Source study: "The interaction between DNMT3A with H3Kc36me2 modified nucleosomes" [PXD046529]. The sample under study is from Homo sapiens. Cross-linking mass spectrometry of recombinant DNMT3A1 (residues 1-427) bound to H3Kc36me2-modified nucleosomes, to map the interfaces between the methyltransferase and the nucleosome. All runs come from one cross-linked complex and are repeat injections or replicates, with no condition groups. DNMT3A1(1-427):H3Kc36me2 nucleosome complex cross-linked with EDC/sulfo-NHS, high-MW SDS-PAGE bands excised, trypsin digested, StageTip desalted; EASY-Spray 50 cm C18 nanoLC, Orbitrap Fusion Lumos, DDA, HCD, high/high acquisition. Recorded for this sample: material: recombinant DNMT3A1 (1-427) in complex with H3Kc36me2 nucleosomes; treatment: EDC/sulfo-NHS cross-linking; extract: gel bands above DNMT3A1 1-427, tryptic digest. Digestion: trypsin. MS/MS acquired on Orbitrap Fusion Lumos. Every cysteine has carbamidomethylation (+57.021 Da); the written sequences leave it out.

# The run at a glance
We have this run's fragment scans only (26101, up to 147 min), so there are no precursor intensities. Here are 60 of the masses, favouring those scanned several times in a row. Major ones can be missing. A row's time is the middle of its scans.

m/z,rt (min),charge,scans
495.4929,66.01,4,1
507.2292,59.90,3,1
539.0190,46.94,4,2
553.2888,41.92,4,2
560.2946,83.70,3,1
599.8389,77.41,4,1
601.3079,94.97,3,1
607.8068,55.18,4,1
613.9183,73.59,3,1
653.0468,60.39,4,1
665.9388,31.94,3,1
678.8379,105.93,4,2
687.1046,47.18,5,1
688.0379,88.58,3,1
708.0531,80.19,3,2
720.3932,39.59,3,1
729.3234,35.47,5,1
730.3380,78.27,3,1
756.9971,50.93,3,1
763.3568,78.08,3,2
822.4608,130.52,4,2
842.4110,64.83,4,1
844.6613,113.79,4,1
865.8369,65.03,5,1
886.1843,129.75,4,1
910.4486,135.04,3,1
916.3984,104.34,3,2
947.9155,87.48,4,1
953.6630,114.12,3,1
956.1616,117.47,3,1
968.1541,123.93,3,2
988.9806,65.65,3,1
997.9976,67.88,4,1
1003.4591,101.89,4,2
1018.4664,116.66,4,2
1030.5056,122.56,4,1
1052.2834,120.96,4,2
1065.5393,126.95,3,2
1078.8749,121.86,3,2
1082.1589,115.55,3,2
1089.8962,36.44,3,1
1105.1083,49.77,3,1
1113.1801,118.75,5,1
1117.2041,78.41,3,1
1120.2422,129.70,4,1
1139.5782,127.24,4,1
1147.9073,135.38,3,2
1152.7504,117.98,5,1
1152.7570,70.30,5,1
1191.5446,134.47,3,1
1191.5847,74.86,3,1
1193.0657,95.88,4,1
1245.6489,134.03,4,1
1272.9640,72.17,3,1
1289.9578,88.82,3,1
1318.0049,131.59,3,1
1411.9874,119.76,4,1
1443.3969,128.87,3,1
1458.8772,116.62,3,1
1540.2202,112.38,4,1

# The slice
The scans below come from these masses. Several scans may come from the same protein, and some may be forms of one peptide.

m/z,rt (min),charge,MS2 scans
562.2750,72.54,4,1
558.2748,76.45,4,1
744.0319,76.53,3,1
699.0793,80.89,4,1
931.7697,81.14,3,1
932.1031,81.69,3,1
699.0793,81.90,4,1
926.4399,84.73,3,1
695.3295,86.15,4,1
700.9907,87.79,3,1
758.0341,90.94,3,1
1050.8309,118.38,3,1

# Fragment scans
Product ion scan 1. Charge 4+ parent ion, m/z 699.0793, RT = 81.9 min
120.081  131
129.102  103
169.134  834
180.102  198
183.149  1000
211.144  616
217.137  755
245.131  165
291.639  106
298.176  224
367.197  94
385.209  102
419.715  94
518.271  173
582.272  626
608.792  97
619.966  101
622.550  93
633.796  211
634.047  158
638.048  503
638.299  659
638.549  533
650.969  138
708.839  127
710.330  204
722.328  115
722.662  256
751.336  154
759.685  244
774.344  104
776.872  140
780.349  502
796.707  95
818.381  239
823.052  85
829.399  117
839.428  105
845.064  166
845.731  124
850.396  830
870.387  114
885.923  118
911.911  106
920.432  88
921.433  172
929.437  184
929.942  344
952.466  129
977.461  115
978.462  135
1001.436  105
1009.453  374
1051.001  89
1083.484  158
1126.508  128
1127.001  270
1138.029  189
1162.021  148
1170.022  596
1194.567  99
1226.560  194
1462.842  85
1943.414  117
Assigned peaks:
582.272 → y4
291.639 → y4++
710.330 → y5 +Q
419.715 → y6++ +K
952.466 → y7 +N
608.792 → y9++ +TY
776.872 → y12++ +HQA
850.396 → y13++ +F
885.923 → y14++ +A
929.437 → y15++ +S
619.966 → y15+++
1009.453 → y16++ +C
722.328 → y17+++ +F
1126.508 → y18++ +S
751.336 → y18+++
1170.022 → y19++ +S
780.349 → y19+++
1226.560 → y20++ +L
638.048 → y21++++ +P
245.131 → b2 +LM
518.271 → y4-CH4SO
920.432 → y15-H2O++
977.461 → y16-CH4SO++
1194.567 → y20-CH4SO++
217.137 → a2
298.176 → int. PLS
385.209 → int. PLSS
120.081 → Imm-F
638.299 → y21++++ iso1
638.549 → y21++++ iso2
722.662 → y17+++ iso1
929.942 → y15++ iso1
1127.001 → y18++ iso1
Matches:
* LMPLSSFCSAFHQATYNKQPM[Oxidation]YR, 98%
Source protein: DNA (cytosine-5)-methyltransferase 3A (DNMT3A, Q9Y6K1)

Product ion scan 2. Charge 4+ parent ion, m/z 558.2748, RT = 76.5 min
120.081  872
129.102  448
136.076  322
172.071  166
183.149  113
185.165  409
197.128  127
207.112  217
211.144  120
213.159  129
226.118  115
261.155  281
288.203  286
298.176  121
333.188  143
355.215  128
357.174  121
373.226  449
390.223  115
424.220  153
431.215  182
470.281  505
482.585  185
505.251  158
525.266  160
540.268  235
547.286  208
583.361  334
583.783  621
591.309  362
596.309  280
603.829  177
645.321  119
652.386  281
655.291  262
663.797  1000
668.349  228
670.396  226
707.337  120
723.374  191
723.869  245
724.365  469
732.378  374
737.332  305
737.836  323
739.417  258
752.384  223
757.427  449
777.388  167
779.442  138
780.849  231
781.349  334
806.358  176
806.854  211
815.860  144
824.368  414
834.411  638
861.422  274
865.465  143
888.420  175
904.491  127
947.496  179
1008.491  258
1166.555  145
Assigned peaks:
261.155 → y2 +NK
424.220 → y3 +Y
525.266 → y4 +T
596.309 → y5 +A
724.365 → y6 +Q
861.422 → y7 +H
431.215 → y7++
1008.491 → y8 +F
540.268 → y9++ +A
1166.555 → y10 +S
583.783 → y10++
663.797 → y11++ +C
737.332 → y12++ +F
780.849 → y13++ +S
824.368 → y14++ +S
373.226 → b3 +KLM
470.281 → b4 +P
583.361 → b5 +L
670.396 → b6 +S
757.427 → b7 +S
904.491 → b8 +F
129.102 → y1-H2O
707.337 → y6-NH3
655.291 → y11-NH3++
815.860 → y14-NH3++
355.215 → b3-H2O
652.386 → b6-H2O
739.417 → b7-H2O
183.149 → int. PL-CO
211.144 → int. PL
298.176 → int. PLS
120.081 → Imm-F
136.076 → Imm-Y
737.836 → y12++ iso1
781.349 → y13++ iso1
Matches:
* KLMPLSSFCSAFHQATYNK, 99%
Source protein: DNA (cytosine-5)-methyltransferase 3A (DNMT3A, Q9Y6K1)

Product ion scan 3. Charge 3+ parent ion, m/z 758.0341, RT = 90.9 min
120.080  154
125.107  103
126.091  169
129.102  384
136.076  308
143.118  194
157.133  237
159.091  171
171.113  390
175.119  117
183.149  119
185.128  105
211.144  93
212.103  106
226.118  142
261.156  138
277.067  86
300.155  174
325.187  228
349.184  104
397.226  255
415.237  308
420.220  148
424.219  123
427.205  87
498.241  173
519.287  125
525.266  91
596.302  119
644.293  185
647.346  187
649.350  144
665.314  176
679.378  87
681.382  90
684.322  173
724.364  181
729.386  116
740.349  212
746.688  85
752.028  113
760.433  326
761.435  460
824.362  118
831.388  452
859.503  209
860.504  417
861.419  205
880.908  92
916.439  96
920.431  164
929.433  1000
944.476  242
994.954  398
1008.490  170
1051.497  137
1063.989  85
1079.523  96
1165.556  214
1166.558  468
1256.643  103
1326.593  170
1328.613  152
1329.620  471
Relative to scan 2, this peptide measures about 42.01 Da heavier. Recurring here: scan 2's y3, y4, y5, y6, y7, y8, y10 and y14++. Shifted by that mass: that scan's b3 to 415.237.
Assigned peaks:
261.156 → y2 +NK
424.219 → y3 +Y
525.266 → y4 +T
596.302 → y5 +A
724.364 → y6 +Q
861.419 → y7 +H
1008.490 → y8 +F
1079.523 → y9 +A
1166.558 → y10 +S
1326.593 → y11 +C
824.362 → y14++ +SSF
880.908 → y15++ +L
929.433 → y16++ +P
994.954 → y17++ +M
1051.497 → y18++ +L
171.113 → b1 +[Acetyl]-K
415.237 → b3 +LM
129.102 → y1-H2O
920.431 → y16-H2O++
397.226 → b3-H2O
143.118 → a1
752.028 → p-H2O+++
183.149 → int. PL-CO
211.144 → int. PL
120.080 → Imm-F
136.076 → Imm-Y
Matches:
* [Acetyl]-KLMPLSSFCSAFHQATYNK, 65%
* K[Acetyl]LMPLSSFCSAFHQATYNK, 35%
Localization is not certain.
Source protein: DNA (cytosine-5)-methyltransferase 3A (DNMT3A, Q9Y6K1)

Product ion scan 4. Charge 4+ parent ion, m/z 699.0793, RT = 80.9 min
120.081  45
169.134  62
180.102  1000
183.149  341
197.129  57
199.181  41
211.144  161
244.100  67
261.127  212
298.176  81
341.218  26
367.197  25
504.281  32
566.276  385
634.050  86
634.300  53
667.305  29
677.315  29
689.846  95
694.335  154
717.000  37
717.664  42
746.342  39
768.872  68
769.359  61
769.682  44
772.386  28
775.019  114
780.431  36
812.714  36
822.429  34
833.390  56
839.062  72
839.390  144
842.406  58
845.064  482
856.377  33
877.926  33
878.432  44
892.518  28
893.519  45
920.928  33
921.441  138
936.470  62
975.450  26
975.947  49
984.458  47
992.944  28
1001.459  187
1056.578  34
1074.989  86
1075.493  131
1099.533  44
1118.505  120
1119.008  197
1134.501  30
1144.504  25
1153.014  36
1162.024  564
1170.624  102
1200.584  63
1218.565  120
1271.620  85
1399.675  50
Assigned peaks:
566.276 → y4
694.335 → y5 +Q
822.429 → y6 +K
936.470 → y7 +N
1099.533 → y8 +Y
1200.584 → y9 +T
1271.620 → y10 +A
1399.675 → y11 +Q
768.872 → y12++ +H
842.406 → y13++ +F
877.926 → y14++ +A
921.441 → y15++ +S
1001.459 → y16++ +C
1074.989 → y17++ +F
717.000 → y17+++
1118.505 → y18++ +S
1162.024 → y19++ +S
775.019 → y19+++
1218.565 → y20++ +L
812.714 → y20+++
845.064 → y21+++ +P
634.050 → y21++++
261.127 → b2 +LM[Oxidation]
992.944 → y16-NH3++
1153.014 → y19-H2O++
197.129 → b2-CH4SO
183.149 → int. PL-CO
211.144 → int. PL
298.176 → int. PLS
120.081 → Imm-F
634.300 → y21++++ iso1
878.432 → y14++ iso1
1075.493 → y17++ iso1
1119.008 → y18++ iso1
Matches:
* LM[Oxidation]PLSSFCSAFHQATYNKQPMYR, 99%
Source protein: DNA (cytosine-5)-methyltransferase 3A (DNMT3A, Q9Y6K1)

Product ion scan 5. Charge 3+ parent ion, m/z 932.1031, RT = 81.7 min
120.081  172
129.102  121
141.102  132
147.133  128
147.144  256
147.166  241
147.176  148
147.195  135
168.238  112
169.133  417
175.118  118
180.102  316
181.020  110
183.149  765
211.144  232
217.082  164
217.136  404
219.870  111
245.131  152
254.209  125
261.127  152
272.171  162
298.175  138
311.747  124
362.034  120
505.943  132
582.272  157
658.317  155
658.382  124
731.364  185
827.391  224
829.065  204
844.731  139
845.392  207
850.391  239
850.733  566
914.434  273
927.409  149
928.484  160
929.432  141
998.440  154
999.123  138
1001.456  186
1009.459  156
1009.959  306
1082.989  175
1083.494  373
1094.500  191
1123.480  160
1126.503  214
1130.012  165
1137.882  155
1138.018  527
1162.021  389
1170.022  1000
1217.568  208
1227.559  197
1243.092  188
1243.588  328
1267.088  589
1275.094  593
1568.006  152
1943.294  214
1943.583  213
Assigned peaks:
175.118 → y1 +R
582.272 → y4 +PM[Oxidation]Y
850.391 → y13++
929.432 → y15++ +SA
1009.459 → y16++ +C
1082.989 → y17++ +F
1126.503 → y18++ +S
1170.022 → y19++ +S
1275.094 → y21++ +PL
245.131 → b2 +LM
1094.500 → b10
1138.018 → y19-CH4SO++
1217.568 → y20-H2O++
1243.092 → y21-CH4SO++
217.136 → a2
298.175 → int. PLS
120.081 → Imm-F
1009.959 → y16++ iso1
1083.494 → y17++ iso1
1243.588 → y21-CH4SO++ iso1
Matches:
* LMPLSSFCSAFHQATYNKQPM[Oxidation]YR at M+1, 85%
Source protein: DNA (cytosine-5)-methyltransferase 3A (DNMT3A, Q9Y6K1)

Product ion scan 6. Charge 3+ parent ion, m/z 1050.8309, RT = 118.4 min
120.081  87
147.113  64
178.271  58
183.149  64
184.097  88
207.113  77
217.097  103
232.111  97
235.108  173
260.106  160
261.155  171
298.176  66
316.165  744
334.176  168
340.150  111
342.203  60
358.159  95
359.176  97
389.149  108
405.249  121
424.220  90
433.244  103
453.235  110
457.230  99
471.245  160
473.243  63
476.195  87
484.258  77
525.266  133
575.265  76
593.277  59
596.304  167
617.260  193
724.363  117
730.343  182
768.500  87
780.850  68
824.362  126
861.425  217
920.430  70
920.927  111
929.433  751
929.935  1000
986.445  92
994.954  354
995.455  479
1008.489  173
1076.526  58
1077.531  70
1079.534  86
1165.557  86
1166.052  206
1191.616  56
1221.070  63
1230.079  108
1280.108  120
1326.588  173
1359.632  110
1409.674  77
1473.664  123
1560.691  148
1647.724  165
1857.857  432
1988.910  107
Against scan 2, this peptide measures about 920.40 Da heavier. The peaks in common include scan 2's y3, y4, y5, y6, y7, y8, y13++ and y14++.
Assigned peaks:
147.113 → y1 +K
261.155 → y2 +N
424.220 → y3 +Y
525.266 → y4 +T
596.304 → y5 +A
724.363 → y6 +Q
861.425 → y7 +H
1008.489 → y8 +F
1079.534 → y9 +A
1326.588 → y11 +CS
1473.664 → y12 +F
1560.691 → y13 +S
780.850 → y13++
1647.724 → y14 +S
824.362 → y14++
1857.857 → y16 +PL
929.433 → y16++
1988.910 → y17 +M
994.954 → y17++
1165.557 → y19++ +K[Succinyl]L
1230.079 → y20++ +E
1359.632 → y22++ +CV
235.108 → b2 +FS
334.176 → b3 +V
433.244 → b4 +V
593.277 → b5 +C
920.430 → y16-H2O++
920.927 → y16-NH3++
986.445 → y17-NH3++
1221.070 → y20-H2O++
217.097 → b2-H2O
316.165 → b3-H2O
575.265 → b5-H2O
207.113 → a2
405.249 → a4
232.111 → int. VC-CO
260.106 → int. VC
298.176 → int. PLS
340.150 → int. EK[Succinyl]-H2O
342.203 → int. K[Succinyl]L
358.159 → int. EK[Succinyl]
359.176 → int. VVC
389.149 → int. CVE
453.235 → int. EK[Succinyl]L-H2O
457.230 → int. VEK[Succinyl]
471.245 → int. EK[Succinyl]L
473.243 → int. K[Succinyl]LM
617.260 → int. CVEK[Succinyl]
120.081 → Imm-F
929.935 → y16++ iso1
995.455 → y17++ iso1
1166.052 → y19++ iso1
Matches:
* FSVVCVEK[Succinyl]LMPLSSFCSAFHQATYNK, 90%
Source protein: DNA (cytosine-5)-methyltransferase 3A (DNMT3A, Q9Y6K1)

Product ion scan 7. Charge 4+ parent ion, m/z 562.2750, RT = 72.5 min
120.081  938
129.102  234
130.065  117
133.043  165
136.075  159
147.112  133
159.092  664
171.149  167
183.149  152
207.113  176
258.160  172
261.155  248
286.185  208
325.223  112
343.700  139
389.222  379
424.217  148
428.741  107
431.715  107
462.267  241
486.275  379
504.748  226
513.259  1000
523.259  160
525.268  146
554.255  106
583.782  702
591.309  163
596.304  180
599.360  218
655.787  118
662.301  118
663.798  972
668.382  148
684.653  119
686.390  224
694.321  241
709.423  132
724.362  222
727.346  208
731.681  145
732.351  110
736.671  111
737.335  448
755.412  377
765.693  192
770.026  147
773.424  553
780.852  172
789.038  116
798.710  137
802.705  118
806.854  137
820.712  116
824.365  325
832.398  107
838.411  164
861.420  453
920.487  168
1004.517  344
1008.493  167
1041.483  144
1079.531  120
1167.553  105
Compared with scan 2, this peptide measures about 16.00 Da heavier. Shared peaks include scan 2's y6, y7, y8, y10++, y11++, y12++, y13++ and y14++. Shifted by that mass: scan 2's b3 to 389.222, b4 to 486.275, b5 to 599.360, b6 to 686.390, b7 to 773.424.
Assigned peaks:
147.112 → y1 +K
261.155 → y2 +N
424.217 → y3 +Y
525.268 → y4 +T
596.304 → y5 +A
724.362 → y6 +Q
861.420 → y7 +H
1008.493 → y8 +F
504.748 → y8++
1079.531 → y9 +A
583.782 → y10++ +S
663.798 → y11++ +C
737.335 → y12++ +F
780.852 → y13++ +S
824.365 → y14++ +S
389.222 → b3 +KLM[Oxidation]
486.275 → b4 +P
599.360 → b5 +L
686.390 → b6 +S
343.700 → b6++
773.424 → b7 +S
920.487 → b8 +F
1167.553 → b10 +CS
129.102 → y1-H2O
325.223 → b3-CH4SO
668.382 → b6-H2O
709.423 → b7-CH4SO
755.412 → b7-H2O
1041.483 → b18-H2O++
120.081 → Imm-F
133.043 → Imm-C(cam)
136.075 → Imm-Y
Matches:
* KLM[Oxidation]PLSSFCSAFHQATYNK, 99%
Source protein: DNA (cytosine-5)-methyltransferase 3A (DNMT3A, Q9Y6K1)

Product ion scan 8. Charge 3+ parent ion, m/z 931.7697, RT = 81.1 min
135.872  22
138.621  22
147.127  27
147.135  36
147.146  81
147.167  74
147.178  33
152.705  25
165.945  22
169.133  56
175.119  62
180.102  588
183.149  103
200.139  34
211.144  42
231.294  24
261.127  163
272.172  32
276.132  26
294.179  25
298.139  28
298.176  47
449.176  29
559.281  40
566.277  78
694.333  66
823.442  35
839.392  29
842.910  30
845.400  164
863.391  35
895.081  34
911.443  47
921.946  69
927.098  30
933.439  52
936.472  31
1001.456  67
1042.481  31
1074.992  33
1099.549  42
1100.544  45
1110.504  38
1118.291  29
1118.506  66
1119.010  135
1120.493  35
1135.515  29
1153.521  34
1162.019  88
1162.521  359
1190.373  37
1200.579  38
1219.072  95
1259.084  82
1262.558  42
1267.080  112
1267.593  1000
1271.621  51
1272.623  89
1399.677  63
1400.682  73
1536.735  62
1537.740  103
Same neutral mass as scan 4, in a different charge state and at about the same time. Shared peaks include that scan's y7, y9, y10, y11, y16++, y17++, y18++ and y19++.
Assigned peaks:
175.119 → y1 +R
566.277 → y4 +PMY
694.333 → y5 +Q
936.472 → y7 +NK
1200.579 → y9 +TY
1271.621 → y10 +A
1399.677 → y11 +Q
1536.735 → y12 +H
1001.456 → y16++
1074.992 → y17++ +F
1118.506 → y18++ +S
1162.019 → y19++ +S
1267.080 → y21++ +PL
261.127 → b2 +LM[Oxidation]
1110.504 → b10
294.179 → b3-CH4SO
298.176 → int. PLS
1119.010 → y18++ iso1
1400.682 → y11 iso1
1537.740 → y12 iso1
Matches:
* LM[Oxidation]PLSSFCSAFHQATYNKQPMYR, 99%
Source protein: DNA (cytosine-5)-methyltransferase 3A (DNMT3A, Q9Y6K1)

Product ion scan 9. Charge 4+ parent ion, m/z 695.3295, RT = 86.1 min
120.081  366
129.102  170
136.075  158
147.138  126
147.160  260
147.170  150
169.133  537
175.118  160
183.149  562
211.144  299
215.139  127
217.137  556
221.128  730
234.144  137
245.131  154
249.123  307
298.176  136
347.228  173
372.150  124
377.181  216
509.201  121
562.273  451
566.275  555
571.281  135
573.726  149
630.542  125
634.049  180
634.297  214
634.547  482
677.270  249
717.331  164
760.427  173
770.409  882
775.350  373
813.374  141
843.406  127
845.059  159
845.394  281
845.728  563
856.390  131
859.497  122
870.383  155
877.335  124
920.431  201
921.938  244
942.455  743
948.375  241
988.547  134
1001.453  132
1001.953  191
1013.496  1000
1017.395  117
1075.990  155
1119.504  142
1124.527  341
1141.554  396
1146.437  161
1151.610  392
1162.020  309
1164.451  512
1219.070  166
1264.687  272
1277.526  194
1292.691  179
Assigned peaks:
175.118 → y1 +R
566.275 → y4 +PMY
562.273 → y13+++
921.938 → y15++ +SA
1001.953 → y16++ +C
717.331 → y17+++ +F
775.350 → y19+++ +SS
1219.070 → y20++ +L
845.394 → y21+++ +P
634.297 → y21++++
245.131 → b2 +LM
920.431 → y7-NH3
217.137 → a2
298.176 → int. PLS
120.081 → Imm-F
136.075 → Imm-Y
634.547 → y21++++ iso1
845.728 → y21+++ iso1
Matches:
* LMPLSSFCSAFHQATYNKQ[Deamidated]PMYR, 30%
* LMPLSSFCSAFHQATYN[Deamidated]KQPMYR, 20%
* LMPLSSFCSAFHQ[Deamidated]ATYNKQPMYR, 10%
Localization is not certain.
Source protein: DNA (cytosine-5)-methyltransferase 3A (DNMT3A, Q9Y6K1), if the peptide is right

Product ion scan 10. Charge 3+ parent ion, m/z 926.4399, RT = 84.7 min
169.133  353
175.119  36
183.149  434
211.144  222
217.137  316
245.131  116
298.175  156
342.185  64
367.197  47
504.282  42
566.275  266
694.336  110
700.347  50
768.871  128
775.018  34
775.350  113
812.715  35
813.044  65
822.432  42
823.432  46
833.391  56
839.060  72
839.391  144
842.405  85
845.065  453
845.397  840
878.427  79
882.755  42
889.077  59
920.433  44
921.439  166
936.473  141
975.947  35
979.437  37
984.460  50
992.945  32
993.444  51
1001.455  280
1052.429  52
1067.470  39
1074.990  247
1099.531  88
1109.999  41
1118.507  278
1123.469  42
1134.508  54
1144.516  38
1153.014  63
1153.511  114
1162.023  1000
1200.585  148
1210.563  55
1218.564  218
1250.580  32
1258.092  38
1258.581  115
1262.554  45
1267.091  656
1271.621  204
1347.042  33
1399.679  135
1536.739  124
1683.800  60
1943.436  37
Against scan 8, the neutral mass is about 15.99 Da lighter. Recurring here: that scan's y10, y11, y12, y16++, y17++, y18++, y19++ and y21++. Shifted by that mass: scan 8's b2 to 245.131.
Assigned peaks:
175.119 → y1 +R
566.275 → y4 +PMY
694.336 → y5 +Q
822.432 → y6 +K
936.473 → y7 +N
1099.531 → y8 +Y
1200.585 → y9 +T
1271.621 → y10 +A
1399.679 → y11 +Q
700.347 → y11++
1536.739 → y12 +H
768.871 → y12++
1683.800 → y13 +F
842.405 → y13++
1001.455 → y16++ +CSA
1074.990 → y17++ +F
1118.507 → y18++ +S
1162.023 → y19++ +S
1218.564 → y20++ +L
812.715 → y20+++
1267.091 → y21++ +P
845.065 → y21+++
245.131 → b2 +LM
342.185 → b3 +P
992.945 → y16-NH3++
1109.999 → y18-NH3++
1153.014 → y19-H2O++
1153.511 → y19-NH3++
1258.092 → y21-H2O++
1258.581 → y21-NH3++
217.137 → a2
920.433 → p-H2O+++
183.149 → int. PL-CO
211.144 → int. PL
298.175 → int. PLS
813.044 → y20+++ iso1
845.397 → y21+++ iso1
993.444 → y16-NH3++ iso1
Matches:
* LMPLSSFCSAFHQATYNKQPMYR, 99%
Source protein: DNA (cytosine-5)-methyltransferase 3A (DNMT3A, Q9Y6K1)

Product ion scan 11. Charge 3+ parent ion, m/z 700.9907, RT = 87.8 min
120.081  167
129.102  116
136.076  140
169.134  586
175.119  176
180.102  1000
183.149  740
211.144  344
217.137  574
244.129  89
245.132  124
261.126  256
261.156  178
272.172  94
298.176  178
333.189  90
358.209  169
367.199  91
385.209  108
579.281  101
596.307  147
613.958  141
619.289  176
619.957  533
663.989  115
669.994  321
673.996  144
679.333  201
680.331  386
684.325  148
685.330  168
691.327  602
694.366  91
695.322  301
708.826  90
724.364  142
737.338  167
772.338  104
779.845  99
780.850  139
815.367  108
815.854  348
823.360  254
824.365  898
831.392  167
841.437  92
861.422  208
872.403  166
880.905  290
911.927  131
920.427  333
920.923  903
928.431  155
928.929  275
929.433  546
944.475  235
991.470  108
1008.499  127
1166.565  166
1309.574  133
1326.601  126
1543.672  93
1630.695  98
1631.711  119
Assigned peaks: nothing assigned
Matches: not identified

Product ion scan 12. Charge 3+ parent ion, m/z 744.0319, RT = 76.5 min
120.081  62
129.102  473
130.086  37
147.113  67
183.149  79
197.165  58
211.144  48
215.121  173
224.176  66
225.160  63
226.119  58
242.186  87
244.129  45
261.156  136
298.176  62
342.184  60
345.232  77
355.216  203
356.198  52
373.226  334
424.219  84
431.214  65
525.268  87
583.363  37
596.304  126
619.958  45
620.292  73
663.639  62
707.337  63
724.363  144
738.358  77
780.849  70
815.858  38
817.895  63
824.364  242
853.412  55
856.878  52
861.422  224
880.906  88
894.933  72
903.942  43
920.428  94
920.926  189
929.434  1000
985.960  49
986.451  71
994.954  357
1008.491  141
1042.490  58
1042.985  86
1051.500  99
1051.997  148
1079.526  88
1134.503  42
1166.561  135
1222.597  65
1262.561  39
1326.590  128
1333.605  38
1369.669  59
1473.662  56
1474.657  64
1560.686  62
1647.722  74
The same neutral mass as scan 2, in a different charge state and at about the same time. Shared peaks include that scan's y5, y6, y7, y7++, y8, y10, y13++ and y14++.
Assigned peaks:
147.113 → y1 +K
261.156 → y2 +N
424.219 → y3 +Y
525.268 → y4 +T
596.304 → y5 +A
724.363 → y6 +Q
861.422 → y7 +H
431.214 → y7++
1008.491 → y8 +F
1079.526 → y9 +A
1166.561 → y10 +S
1326.590 → y11 +C
1473.662 → y12 +F
1560.686 → y13 +S
780.849 → y13++
1647.722 → y14 +S
824.364 → y14++
880.906 → y15++ +L
929.434 → y16++ +P
619.958 → y16+++
994.954 → y17++ +M
663.639 → y17+++
1051.500 → y18++ +L
242.186 → b2 +KL
373.226 → b3 +M
583.363 → b5 +PL
1222.597 → b11
1369.669 → b12 +F
817.895 → b14++ +HQ
853.412 → b15++ +A
903.942 → b16++ +T
1042.490 → b18++ +YN
129.102 → y1-H2O
130.086 → y1-NH3
244.129 → y2-NH3
707.337 → y6-NH3
815.858 → y14-NH3++
920.428 → y16-H2O++
920.926 → y16-NH3++
1042.985 → y18-NH3++
224.176 → b2-H2O
225.160 → b2-NH3
355.216 → b3-H2O
356.198 → b3-NH3
894.933 → b16-H2O++
345.232 → a3
738.358 → p-NH3+++
183.149 → int. PL-CO
211.144 → int. PL
298.176 → int. PLS
342.184 → int. LMP
120.081 → Imm-F
620.292 → y16+++ iso1
1051.997 → y18++ iso1
1474.657 → y12 iso1
Matches:
* KLMPLSSFCSAFHQATYNK, 99%
Source protein: DNA (cytosine-5)-methyltransferase 3A (DNMT3A, Q9Y6K1)

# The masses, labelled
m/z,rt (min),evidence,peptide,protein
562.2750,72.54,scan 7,KLM[Oxidation]PLSSFCSAFHQATYNK,DNMT3A
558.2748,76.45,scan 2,KLMPLSSFCSAFHQATYNK,DNMT3A
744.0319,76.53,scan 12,KLMPLSSFCSAFHQATYNK,DNMT3A
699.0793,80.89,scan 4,LM[Oxidation]PLSSFCSAFHQATYNKQPMYR,DNMT3A
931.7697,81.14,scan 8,LM[Oxidation]PLSSFCSAFHQATYNKQPMYR,DNMT3A
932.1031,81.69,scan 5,LMPLSSFCSAFHQATYNKQPM[Oxidation]YR at M+1,DNMT3A
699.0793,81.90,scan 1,LMPLSSFCSAFHQATYNKQPM[Oxidation]YR,DNMT3A
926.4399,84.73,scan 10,LMPLSSFCSAFHQATYNKQPMYR,DNMT3A
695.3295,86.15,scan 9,LMPLSSFCSAFHQATYNKQ[Deamidated]PMYR (only a guess),"DNMT3A, if the peptide is right"
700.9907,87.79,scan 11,unlabelled,-
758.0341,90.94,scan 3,[Acetyl]-KLMPLSSFCSAFHQATYNK (site uncertain),DNMT3A
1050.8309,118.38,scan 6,FSVVCVEK[Succinyl]LMPLSSFCSAFHQATYNK,DNMT3A

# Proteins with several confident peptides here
- Scans 1, 2, 3, 4, 5, 6, 7, 8, 10 and 12: 3 peptides of DNA (cytosine-5)-methyltransferase 3A (DNMT3A, Q9Y6K1). These scans cover residues 336-366 of its 912 residues. Scan 9 may belong here too.